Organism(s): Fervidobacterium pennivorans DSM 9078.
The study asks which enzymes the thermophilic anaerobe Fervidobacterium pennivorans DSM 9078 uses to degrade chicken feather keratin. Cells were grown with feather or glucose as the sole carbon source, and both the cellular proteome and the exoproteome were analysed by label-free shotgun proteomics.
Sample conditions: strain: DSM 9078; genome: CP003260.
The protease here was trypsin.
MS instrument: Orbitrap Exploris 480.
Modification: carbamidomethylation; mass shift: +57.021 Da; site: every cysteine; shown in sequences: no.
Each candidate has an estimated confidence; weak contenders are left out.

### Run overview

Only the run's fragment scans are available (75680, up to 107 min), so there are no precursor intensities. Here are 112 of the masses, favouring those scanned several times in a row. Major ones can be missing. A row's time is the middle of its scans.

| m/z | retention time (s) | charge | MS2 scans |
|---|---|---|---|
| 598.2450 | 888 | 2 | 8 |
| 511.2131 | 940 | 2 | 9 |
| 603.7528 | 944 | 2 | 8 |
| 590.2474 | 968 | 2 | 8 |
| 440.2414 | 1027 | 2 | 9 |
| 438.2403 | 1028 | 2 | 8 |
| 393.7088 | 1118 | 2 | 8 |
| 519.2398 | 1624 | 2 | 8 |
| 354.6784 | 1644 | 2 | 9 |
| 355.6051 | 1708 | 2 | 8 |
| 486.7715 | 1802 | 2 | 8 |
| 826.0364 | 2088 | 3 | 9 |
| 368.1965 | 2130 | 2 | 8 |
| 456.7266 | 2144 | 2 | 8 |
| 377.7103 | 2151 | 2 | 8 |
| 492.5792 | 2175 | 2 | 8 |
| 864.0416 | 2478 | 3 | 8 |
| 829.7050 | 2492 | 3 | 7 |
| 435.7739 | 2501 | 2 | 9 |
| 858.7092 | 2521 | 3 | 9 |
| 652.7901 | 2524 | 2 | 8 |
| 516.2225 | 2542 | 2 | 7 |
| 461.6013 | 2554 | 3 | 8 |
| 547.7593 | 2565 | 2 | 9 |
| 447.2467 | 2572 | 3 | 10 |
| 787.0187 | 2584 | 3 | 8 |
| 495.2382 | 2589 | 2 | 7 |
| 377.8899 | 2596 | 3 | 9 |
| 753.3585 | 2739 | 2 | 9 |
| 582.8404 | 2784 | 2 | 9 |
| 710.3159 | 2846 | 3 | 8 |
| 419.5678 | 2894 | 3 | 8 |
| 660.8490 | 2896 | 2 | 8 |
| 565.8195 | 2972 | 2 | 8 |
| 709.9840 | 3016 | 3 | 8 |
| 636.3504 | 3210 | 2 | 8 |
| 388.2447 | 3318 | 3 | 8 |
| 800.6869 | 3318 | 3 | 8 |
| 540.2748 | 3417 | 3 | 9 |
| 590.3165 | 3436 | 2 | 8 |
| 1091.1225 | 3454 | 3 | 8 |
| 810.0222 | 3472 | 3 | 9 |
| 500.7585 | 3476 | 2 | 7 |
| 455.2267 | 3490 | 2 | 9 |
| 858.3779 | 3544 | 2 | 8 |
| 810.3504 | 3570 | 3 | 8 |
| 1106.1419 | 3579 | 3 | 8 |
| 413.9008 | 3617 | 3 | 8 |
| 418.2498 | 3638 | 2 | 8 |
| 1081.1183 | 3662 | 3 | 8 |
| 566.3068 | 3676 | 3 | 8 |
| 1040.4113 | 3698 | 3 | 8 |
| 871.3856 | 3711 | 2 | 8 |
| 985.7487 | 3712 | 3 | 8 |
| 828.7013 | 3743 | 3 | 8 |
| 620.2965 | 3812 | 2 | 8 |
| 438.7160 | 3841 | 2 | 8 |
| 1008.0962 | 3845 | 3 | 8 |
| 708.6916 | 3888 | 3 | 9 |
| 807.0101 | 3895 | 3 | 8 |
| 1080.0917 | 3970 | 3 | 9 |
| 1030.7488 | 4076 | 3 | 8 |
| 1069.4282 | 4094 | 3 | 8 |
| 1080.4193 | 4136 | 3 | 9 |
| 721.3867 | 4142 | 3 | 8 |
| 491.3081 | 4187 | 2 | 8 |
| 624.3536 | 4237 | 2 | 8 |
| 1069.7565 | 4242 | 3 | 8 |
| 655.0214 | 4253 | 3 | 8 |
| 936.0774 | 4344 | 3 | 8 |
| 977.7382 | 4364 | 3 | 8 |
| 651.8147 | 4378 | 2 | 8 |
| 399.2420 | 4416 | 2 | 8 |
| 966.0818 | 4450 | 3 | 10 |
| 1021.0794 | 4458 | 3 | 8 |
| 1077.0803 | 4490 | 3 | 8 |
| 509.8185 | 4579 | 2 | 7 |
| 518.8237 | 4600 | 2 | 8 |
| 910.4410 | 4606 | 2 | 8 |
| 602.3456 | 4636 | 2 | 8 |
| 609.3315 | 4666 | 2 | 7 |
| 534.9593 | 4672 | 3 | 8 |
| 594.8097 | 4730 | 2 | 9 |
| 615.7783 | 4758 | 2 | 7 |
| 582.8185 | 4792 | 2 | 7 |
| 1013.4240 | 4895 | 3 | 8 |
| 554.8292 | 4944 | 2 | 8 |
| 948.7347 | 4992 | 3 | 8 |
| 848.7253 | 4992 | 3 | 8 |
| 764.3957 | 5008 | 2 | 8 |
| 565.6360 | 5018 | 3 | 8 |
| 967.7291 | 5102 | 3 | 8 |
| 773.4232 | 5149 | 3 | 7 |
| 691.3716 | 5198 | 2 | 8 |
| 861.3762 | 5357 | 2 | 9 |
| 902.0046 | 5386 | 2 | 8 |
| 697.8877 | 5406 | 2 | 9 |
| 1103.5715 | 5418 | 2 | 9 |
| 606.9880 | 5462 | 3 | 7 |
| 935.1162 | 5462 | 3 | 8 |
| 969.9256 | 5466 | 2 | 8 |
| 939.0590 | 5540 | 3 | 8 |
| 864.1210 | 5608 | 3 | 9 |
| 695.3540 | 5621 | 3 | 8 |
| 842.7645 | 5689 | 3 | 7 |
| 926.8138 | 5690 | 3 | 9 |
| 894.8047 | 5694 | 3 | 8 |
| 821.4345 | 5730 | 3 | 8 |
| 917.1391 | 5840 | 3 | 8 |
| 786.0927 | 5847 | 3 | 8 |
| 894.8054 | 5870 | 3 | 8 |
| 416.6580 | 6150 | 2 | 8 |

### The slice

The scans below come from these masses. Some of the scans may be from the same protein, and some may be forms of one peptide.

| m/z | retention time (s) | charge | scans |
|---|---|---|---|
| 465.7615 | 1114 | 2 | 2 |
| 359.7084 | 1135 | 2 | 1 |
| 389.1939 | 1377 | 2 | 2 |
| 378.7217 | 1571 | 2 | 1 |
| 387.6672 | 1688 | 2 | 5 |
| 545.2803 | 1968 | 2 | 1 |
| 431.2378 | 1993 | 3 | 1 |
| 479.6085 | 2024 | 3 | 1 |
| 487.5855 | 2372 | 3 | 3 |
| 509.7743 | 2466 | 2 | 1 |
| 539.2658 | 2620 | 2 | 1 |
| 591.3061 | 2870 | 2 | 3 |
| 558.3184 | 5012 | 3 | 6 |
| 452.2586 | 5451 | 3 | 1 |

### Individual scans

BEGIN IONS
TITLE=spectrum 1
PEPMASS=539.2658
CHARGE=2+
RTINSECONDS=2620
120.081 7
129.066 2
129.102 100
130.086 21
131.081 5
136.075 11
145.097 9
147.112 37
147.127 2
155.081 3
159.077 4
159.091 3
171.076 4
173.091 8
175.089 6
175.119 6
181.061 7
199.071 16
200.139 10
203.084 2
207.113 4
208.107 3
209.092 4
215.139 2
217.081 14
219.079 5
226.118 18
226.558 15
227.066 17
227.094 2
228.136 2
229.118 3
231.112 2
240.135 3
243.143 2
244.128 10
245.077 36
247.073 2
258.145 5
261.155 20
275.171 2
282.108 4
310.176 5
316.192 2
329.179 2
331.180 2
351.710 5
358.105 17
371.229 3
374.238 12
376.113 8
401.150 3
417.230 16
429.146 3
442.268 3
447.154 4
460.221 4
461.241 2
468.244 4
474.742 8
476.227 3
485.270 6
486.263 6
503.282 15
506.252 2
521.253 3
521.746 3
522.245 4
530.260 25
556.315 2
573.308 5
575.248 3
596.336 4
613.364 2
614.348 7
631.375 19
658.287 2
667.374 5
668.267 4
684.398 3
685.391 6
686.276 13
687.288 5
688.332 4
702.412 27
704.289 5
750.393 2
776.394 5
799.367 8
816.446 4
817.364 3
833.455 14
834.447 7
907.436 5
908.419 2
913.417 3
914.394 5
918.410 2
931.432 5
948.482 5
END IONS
Match: EDMAKELNK - 99%
Peak identities: 129.102: y1-H2O, 130.086: y1-NH3, 147.112: y1, 175.089: int MA-CO, 200.139: int AK, 203.084: int MA, 217.081: a2, 219.079: int DM-CO, 227.066: b2-H2O, 228.136: int LN, 240.135: int KE-H2O, 243.143: y2-H2O, 244.128: y2-NH3, 245.077: b2, 247.073: int DM, 258.145: int KE, 261.155: y2, 316.192: y5++, 329.179: int AKE, 331.180: int MAK, 351.710: y6++, 358.105: b3-H2O, 371.229: int KEL, 374.238: y3, 376.113: b3, 417.230: y7++, 429.146: b4-H2O, 442.268: int AKEL, 447.154: b4, 460.221: int MAKE, 474.742: y8++, 485.270: y4-H2O, 503.282: y4, 530.260: prec-H2O++, 575.248: b5, 613.364: y5-H2O, 614.348: y5-NH3, 631.375: y5, 684.398: y6-H2O, 685.391: y6-NH3, 686.276: b6-H2O, 702.412: y6, 704.289: b6, 799.367: b7-H2O, 833.455: y7, 914.394: b8-NH3, 948.482: y8

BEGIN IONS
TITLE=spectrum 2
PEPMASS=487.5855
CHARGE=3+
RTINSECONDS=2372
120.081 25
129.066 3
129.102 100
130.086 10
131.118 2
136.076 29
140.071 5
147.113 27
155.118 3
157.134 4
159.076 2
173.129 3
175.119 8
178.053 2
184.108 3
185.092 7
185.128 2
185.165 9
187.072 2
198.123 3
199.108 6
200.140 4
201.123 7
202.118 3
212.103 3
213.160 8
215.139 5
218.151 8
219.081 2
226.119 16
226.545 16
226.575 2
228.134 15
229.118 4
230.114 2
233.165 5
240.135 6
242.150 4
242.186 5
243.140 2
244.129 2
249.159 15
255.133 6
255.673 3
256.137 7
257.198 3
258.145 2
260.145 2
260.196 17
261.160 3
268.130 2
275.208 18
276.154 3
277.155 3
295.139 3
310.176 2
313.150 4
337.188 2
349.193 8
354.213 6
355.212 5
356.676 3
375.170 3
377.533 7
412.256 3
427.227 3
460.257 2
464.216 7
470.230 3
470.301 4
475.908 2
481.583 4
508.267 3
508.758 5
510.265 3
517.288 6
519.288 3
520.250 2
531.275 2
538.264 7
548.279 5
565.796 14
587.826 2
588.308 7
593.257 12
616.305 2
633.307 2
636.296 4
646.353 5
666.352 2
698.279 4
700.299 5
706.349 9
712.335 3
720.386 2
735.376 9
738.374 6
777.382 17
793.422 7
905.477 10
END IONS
Match: QTTPQKAIEDMAK - 99%
Peak identities: 129.102: y1-H2O, 130.086: y1-NH3, 147.113: y1, 200.140: y2-H2O, 201.123: y2-NH3, 202.118: a2, 212.103: b2-H2O, 218.151: y2, 230.114: b2, 313.150: b3-H2O, 349.193: y3, 354.213: int PQK, 377.533: y10+++, 464.216: y4, 481.583: prec-H2O+++, 508.267: y9-H2O++, 508.758: y9-NH3++, 538.264: b5-H2O, 548.279: b10-NH3++, 565.796: y10++, 593.257: y5, 666.352: b6-H2O, 706.349: y6, 738.374: b7-NH3, 777.382: y7, 905.477: y8

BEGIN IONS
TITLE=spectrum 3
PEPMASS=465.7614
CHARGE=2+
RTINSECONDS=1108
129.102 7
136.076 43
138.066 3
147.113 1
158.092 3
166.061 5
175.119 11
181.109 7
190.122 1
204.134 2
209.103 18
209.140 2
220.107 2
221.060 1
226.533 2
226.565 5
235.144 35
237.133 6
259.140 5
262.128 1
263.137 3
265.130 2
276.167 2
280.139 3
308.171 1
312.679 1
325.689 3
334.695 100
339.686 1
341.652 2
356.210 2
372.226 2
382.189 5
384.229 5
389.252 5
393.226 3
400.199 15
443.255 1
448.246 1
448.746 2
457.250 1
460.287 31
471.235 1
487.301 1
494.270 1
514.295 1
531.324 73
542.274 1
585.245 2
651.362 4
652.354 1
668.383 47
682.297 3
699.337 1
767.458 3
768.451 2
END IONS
Match: YVHAALTR - 99%
Peak identities: 136.076: Y immonium, 158.092: y1-NH3, 175.119: y1, 181.109: int HA-CO, 209.103: int HA, 209.140: int VH-CO, 235.144: a2, 237.133: int VH, 259.140: y2-NH3, 263.137: b2, 276.167: y2, 280.139: int HAA, 308.171: int VHA, 325.689: y6-H2O++, 334.695: y6++, 372.226: y3-NH3, 382.189: b3-H2O, 384.229: y7++, 389.252: y3, 393.226: int HAAL, 400.199: b3, 457.250: prec-NH3++, 460.287: y4, 471.235: b4, 514.295: y5-NH3, 531.324: y5, 542.274: b5, 651.362: y6-NH3, 668.383: y6, 767.458: y7

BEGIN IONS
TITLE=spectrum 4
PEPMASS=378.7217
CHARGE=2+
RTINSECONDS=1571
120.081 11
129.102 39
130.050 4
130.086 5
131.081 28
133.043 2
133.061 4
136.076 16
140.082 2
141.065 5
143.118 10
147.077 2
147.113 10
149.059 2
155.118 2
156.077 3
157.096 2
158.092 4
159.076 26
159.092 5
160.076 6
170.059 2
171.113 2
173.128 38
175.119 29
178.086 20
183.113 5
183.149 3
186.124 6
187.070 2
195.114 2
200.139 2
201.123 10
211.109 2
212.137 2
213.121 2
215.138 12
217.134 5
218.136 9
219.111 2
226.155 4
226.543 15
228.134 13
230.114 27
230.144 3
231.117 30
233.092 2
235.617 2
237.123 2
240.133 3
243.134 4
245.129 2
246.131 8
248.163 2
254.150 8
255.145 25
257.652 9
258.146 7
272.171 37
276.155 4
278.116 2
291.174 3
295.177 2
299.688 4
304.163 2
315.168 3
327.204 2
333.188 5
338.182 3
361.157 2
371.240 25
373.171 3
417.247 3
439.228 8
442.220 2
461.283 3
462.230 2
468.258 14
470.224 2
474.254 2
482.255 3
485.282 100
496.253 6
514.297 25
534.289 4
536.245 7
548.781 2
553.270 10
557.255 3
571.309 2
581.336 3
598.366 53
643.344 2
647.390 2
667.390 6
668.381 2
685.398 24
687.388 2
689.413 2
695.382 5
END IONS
Match: ASLNVPR - 99%
Peak identities: 131.081: a2, 141.065: b2-H2O, 158.092: y1-NH3, 159.076: b2, 173.128: int SL-CO, 175.119: y1, 183.113: int SL-H2O, 200.139: int LN-CO, 201.123: int SL, 228.134: int LN, 254.150: b3-H2O, 255.145: y2-NH3, 272.171: y2, 291.174: y5-NH3++, 299.688: y5++, 315.168: int SLN, 327.204: int LNV, 371.240: y3, 468.258: y4-NH3, 485.282: y4, 581.336: y5-NH3, 598.366: y5, 667.390: y6-H2O, 685.398: y6

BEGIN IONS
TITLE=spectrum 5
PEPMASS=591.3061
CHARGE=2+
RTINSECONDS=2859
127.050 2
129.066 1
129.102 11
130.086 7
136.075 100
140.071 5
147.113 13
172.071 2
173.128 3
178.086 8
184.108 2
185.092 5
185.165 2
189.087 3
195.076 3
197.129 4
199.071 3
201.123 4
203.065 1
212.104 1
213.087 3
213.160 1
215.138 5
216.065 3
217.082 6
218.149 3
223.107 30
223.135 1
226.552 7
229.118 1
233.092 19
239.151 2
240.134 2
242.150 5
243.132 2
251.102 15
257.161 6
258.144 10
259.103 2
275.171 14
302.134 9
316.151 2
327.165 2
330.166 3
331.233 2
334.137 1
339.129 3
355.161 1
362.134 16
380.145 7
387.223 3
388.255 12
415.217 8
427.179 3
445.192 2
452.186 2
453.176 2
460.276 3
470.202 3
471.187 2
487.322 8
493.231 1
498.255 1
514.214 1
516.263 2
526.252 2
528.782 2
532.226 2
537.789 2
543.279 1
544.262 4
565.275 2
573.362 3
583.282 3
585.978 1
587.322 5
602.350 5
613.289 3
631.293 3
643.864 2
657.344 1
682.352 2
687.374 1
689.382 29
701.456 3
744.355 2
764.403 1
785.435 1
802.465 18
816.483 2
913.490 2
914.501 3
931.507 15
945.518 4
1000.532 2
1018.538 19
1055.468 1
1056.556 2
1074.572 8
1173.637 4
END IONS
Match: YSEISDVIQK - 99%
Peak identities: 129.102: y1-H2O, 130.086: y1-NH3, 136.075: Y immonium, 147.113: y1, 173.128: int IS-CO, 185.165: int VI-CO, 189.087: int SE-CO, 199.071: int SE-H2O, 201.123: int IS, 203.065: int SD, 213.160: int VI, 215.138: int EI-CO, 217.082: int SE, 223.107: a2, 233.092: b2-H2O, 242.150: int IQ, 243.132: int EI, 251.102: b2, 257.161: y2-H2O, 258.144: y2-NH3, 275.171: y2, 302.134: int SDV, 316.151: int ISD, 330.166: int SEI, 362.134: b3-H2O, 380.145: b3, 388.255: y3, 415.217: int ISDV, 445.192: int EISD, 487.322: y4, 493.231: b4, 602.350: y5, 689.382: y6, 785.435: y7-NH3, 802.465: y7, 913.490: y8-H2O, 931.507: y8, 1000.532: y9-H2O, 1018.538: y9
Probably co-isolated: QTGNSLVEEDKIELAK (3+, m/z 591.98): 218.149: y2, 331.233: y3, 460.276: y4, 573.362: y5, 701.456: y6, 816.483: y7, 945.518: y8, 1074.572: y9, 1173.637: y10

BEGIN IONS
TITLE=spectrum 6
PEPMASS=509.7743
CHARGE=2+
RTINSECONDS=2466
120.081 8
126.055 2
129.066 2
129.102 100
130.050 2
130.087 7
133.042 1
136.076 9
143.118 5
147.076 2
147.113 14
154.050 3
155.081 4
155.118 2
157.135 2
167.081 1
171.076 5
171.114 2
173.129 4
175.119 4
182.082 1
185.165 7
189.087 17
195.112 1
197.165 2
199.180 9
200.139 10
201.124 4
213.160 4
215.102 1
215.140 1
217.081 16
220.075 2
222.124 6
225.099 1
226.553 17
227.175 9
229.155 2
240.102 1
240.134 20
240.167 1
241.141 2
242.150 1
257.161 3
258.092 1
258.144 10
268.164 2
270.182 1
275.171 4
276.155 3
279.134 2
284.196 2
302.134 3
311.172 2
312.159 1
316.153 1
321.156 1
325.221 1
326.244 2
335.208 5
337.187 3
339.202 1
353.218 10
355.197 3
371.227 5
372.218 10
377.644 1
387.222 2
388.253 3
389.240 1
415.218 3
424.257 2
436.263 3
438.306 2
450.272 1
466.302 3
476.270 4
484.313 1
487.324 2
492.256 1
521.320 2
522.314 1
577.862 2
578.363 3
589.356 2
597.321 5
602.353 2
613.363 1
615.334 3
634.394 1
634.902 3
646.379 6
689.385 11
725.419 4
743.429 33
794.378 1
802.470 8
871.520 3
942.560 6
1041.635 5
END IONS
Against scan 5, this peptide measures about 163.06 Da lighter. Shared peaks include that scan's y1, y2, y3, y4, y5, y6 and y7. Moved by the same mass: scan 5's b3 to 217.081 (b2 here).
Match: SEISDVIQK - 99%
Peak identities: 129.102: y1-H2O, 130.087: y1-NH3, 147.113: y1, 189.087: a2, 217.081: b2, 257.161: y2-H2O, 258.144: y2-NH3, 275.171: y2, 312.159: b3-H2O, 371.227: y3-NH3, 388.253: y3, 487.324: y4, 602.353: y5, 689.385: y6, 802.470: y7

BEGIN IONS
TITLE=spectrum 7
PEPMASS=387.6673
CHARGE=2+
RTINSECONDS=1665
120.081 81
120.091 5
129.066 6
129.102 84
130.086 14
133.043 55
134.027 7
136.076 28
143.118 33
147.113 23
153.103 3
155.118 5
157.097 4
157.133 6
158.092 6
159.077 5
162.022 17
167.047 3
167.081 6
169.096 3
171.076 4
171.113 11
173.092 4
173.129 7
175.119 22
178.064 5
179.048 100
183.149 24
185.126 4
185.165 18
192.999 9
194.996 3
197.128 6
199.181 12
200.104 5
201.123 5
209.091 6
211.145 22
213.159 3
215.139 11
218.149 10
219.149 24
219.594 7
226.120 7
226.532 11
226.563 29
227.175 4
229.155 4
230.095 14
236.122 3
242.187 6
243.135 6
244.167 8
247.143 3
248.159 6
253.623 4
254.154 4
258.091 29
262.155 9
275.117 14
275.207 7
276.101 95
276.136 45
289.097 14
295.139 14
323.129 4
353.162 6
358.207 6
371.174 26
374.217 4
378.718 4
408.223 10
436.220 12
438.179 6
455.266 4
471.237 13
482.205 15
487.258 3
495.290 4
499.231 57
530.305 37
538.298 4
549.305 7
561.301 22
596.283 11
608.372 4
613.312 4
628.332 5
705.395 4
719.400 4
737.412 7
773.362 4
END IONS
Match: GVPNMCP - 40%
Peak identities: 129.102: a2, 133.043: C(cam) immonium, 157.097: b2, 254.154: b3, 258.091: y2-H2O, 276.101: y2, 471.237: a5, 482.205: b5-NH3, 499.231: b5

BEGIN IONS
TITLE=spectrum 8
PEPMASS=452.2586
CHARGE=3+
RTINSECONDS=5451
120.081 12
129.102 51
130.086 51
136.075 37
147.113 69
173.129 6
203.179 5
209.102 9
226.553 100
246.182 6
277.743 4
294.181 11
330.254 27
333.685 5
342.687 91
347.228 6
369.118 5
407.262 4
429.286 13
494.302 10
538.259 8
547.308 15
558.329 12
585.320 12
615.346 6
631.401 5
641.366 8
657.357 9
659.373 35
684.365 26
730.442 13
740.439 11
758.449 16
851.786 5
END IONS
Match: KLVDELYSLFK - 99%
Peak identities: 120.081: F immonium, 129.102: y1-H2O, 130.086: y1-NH3, 136.075: Y immonium, 147.113: y1, 294.181: y2, 407.262: y3, 494.302: y4, 585.320: b5, 657.357: y5

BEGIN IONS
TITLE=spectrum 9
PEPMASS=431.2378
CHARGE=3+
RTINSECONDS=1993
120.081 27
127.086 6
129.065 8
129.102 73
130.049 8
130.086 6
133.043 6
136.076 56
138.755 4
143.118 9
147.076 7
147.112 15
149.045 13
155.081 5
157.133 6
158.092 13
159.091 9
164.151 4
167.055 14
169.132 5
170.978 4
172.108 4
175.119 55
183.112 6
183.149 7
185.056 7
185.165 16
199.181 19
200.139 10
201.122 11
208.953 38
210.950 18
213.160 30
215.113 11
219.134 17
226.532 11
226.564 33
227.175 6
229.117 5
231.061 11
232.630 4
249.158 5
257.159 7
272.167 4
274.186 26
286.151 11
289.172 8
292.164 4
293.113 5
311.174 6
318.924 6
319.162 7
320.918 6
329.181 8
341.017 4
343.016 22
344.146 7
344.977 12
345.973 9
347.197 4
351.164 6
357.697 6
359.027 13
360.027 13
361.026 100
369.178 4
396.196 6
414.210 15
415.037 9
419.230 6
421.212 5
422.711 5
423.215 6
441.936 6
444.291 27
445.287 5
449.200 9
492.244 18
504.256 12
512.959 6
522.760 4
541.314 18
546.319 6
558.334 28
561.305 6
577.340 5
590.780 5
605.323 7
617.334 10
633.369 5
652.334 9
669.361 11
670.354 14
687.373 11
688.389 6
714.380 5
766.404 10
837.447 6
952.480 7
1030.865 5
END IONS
Match: AKEYIENGLVR - 99%
Peak identities: 136.076: Y immonium, 158.092: y1-NH3, 175.119: y1, 183.112: b2-NH3, 200.139: b2, 257.159: y2-NH3, 274.186: y2, 311.174: b3-H2O, 329.181: b3, 444.291: y4, 492.244: b4, 558.334: y5, 605.323: b5, 669.361: y6-H2O, 670.354: y6-NH3, 687.373: y6

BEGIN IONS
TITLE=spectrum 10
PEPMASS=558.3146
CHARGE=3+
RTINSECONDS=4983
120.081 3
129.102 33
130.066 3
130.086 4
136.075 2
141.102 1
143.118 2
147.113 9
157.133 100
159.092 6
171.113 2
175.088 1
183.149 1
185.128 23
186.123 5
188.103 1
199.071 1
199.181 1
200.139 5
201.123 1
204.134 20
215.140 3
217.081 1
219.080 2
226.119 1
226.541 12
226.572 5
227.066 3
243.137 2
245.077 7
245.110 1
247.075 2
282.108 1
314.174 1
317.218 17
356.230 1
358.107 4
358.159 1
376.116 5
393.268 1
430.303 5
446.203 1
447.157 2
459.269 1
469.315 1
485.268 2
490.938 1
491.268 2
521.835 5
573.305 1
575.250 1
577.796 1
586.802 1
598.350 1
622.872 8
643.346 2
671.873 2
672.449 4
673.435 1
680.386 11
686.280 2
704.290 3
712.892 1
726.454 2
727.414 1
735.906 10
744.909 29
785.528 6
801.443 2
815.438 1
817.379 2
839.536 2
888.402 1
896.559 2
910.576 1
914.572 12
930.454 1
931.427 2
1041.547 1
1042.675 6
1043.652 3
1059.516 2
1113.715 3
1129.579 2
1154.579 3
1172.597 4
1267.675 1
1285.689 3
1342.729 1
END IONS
Match: AIEDMAKELNKILGK - 99%
Peak identities: 129.102: y1-H2O, 130.086: y1-NH3, 143.118: int LG-CO, 147.113: y1, 157.133: a2, 171.113: int LG, 185.128: b2, 186.123: y2-H2O, 200.139: int AK, 204.134: y2, 217.081: int ED-CO, 219.080: int DM-CO, 227.066: int ED-H2O, 245.077: int ED, 247.075: int DM, 314.174: b3, 317.218: y3, 356.230: int LNK, 358.107: int EDM-H2O, 358.159: int IED, 376.116: int EDM, 393.268: y7++, 430.303: y4, 446.203: int DMAK, 447.157: int EDMA, 469.315: int LNKI, 521.835: y9++, 622.872: y11++, 671.873: y12-NH3++, 672.449: y6, 680.386: y12++, 735.906: y13-H2O++, 744.909: y13++, 785.528: y7, 801.443: y14++, 888.402: b8, 896.559: y8-H2O, 914.572: y8, 1042.675: y9, 1113.715: y10, 1342.729: y12-NH3

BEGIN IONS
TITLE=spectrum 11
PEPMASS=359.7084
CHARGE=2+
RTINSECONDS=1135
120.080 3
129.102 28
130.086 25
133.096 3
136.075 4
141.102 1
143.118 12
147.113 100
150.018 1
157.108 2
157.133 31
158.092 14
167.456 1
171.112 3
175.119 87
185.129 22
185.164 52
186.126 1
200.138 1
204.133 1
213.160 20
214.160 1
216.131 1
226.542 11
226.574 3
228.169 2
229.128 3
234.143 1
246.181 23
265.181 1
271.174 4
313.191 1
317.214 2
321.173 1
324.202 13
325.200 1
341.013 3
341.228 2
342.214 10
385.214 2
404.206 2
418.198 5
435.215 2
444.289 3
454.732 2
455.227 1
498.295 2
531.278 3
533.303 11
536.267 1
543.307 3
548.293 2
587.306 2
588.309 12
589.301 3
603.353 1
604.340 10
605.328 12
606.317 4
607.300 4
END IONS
Match: IGLNSSK - 90%
Peak identities: 129.102: y1-H2O, 130.086: y1-NH3, 143.118: a2, 147.113: y1, 171.112: b2, 216.131: y2-H2O, 234.143: y2, 321.173: y3, 418.198: y4-NH3, 435.215: y4, 531.278: y5-NH3, 548.293: y5, 587.306: y6-H2O, 588.309: y6-NH3, 605.328: y6

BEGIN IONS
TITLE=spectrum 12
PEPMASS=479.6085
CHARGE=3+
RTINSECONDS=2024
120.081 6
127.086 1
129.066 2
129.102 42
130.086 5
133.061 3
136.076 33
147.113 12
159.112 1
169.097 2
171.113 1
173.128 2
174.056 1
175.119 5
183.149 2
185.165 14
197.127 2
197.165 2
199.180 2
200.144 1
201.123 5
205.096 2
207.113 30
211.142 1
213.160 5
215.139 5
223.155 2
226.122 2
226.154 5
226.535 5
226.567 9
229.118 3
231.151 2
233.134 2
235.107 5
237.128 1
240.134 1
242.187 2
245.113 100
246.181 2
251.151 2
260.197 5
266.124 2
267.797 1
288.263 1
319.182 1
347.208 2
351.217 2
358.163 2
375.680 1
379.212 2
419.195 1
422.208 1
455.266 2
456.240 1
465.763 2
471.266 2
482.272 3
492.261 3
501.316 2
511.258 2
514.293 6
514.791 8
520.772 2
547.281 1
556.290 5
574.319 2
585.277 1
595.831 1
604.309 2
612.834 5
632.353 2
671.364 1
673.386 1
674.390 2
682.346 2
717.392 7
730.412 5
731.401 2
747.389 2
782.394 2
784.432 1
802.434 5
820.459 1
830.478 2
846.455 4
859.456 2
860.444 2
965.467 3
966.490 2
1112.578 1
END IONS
Match: LVIAGHVDEKDLK - 99%
Peak identities: 129.102: y1-H2O, 130.086: y1-NH3, 147.113: y1, 185.165: a2, 213.160: b2, 242.187: y2-H2O, 260.197: y2, 492.261: y8++, 520.772: y9++, 547.281: y10-H2O++, 556.290: y10++, 612.834: y11++, 747.389: y6, 846.455: y7, 966.490: y8-NH3

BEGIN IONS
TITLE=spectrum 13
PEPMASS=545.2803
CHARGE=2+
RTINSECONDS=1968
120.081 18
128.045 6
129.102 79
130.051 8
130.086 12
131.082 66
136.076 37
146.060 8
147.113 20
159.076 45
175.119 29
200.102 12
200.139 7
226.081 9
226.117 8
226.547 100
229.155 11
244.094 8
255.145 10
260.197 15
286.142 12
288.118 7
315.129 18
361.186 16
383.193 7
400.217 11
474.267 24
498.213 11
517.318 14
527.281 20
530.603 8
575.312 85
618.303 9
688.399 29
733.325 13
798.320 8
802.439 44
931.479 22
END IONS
Match: SAENITLGER - 99%
Peak identities: 131.082: a2, 159.076: b2, 175.119: y1, 226.081: int EN-H2O, 244.094: int EN, 288.118: b3, 315.129: int AEN, 361.186: y3, 474.267: y4, 498.213: b5-NH3, 575.312: y5, 688.399: y6, 802.439: y7, 931.479: y8

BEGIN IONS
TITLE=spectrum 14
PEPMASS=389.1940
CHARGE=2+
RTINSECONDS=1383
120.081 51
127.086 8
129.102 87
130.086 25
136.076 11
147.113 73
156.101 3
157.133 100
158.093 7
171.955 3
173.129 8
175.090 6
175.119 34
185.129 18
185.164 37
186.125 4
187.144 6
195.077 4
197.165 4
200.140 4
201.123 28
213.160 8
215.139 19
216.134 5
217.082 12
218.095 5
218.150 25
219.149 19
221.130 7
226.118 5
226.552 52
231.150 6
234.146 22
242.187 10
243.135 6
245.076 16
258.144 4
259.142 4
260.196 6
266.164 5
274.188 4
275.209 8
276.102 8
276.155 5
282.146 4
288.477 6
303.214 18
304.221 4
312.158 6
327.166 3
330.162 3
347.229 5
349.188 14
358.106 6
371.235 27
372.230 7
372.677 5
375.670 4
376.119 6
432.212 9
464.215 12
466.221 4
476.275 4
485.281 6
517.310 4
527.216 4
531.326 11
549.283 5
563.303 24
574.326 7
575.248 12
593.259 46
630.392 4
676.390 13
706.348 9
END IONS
Against scan 2, this peptide measures about 683.36 Da lighter. The peaks in common include scan 2's y1, y2, y3, y4, y5 and y6.
Match: AIEDMAK - 99%
Peak identities: 129.102: y1-H2O, 130.086: y1-NH3, 147.113: y1, 157.133: a2, 185.129: b2, 200.140: y2-H2O, 201.123: y2-NH3, 218.150: y2, 349.188: y3, 358.106: int EDM-H2O, 376.119: int EDM, 464.215: y4, 575.248: y5-H2O, 593.259: y5, 706.348: y6

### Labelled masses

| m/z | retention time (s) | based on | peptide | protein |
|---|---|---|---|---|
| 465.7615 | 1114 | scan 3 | YVHAALTR | Carbohydrate ABC transporter substrate-binding protein, CUT1 family (H9UAU9) |
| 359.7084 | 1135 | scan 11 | IGLNSSK | priA |
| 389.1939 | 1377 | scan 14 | AIEDMAK | Carbohydrate ABC transporter substrate-binding protein, CUT1 family (H9UAU9) |
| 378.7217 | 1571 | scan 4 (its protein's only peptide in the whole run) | ASLNVPR | Oxaloacetate decarboxylase, gamma chain (H9UDU1) (rests on one peptide) |
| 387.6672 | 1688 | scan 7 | GVPNMCP (only a guess) | priA, if the peptide is right |
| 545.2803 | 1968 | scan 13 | SAENITLGER | priA |
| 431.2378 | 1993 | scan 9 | AKEYIENGLVR | priA |
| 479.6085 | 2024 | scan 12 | LVIAGHVDEKDLK | Zn-dependent peptidase (H9UA00) |
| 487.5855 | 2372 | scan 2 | QTTPQKAIEDMAK | Carbohydrate ABC transporter substrate-binding protein, CUT1 family (H9UAU9) |
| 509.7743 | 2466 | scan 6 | SEISDVIQK | Carbohydrate ABC transporter substrate-binding protein, CUT1 family (H9UAU9) |
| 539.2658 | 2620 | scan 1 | EDMAKELNK | Carbohydrate ABC transporter substrate-binding protein, CUT1 family (H9UAU9) |
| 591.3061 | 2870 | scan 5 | YSEISDVIQK | Carbohydrate ABC transporter substrate-binding protein, CUT1 family (H9UAU9) |
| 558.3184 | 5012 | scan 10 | AIEDMAKELNKILGK | Carbohydrate ABC transporter substrate-binding protein, CUT1 family (H9UAU9) |
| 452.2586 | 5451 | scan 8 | KLVDELYSLFK | Zn-dependent peptidase (H9UA00) |

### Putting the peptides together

- Scans 1, 2, 3, 5, 6, 10 and 14: 7 peptides of Carbohydrate ABC transporter substrate-binding protein, CUT1 family (Ferpe_0504, H9UAU9). These scans cover residues 378-416 of its 416 residues.
- Scans 8 and 12: 2 peptides of Zn-dependent peptidase (Ferpe_0192, H9UA00). These scans cover residues 195-207 and 317-327 of its 421 residues.
- Scans 9, 11 and 13: 3 peptides of Replication restart protein PriA (priA, H9UED1). These scans cover residues 20-29, 67-73 and 149-159 of its 779 residues. Scan 7 may belong here too.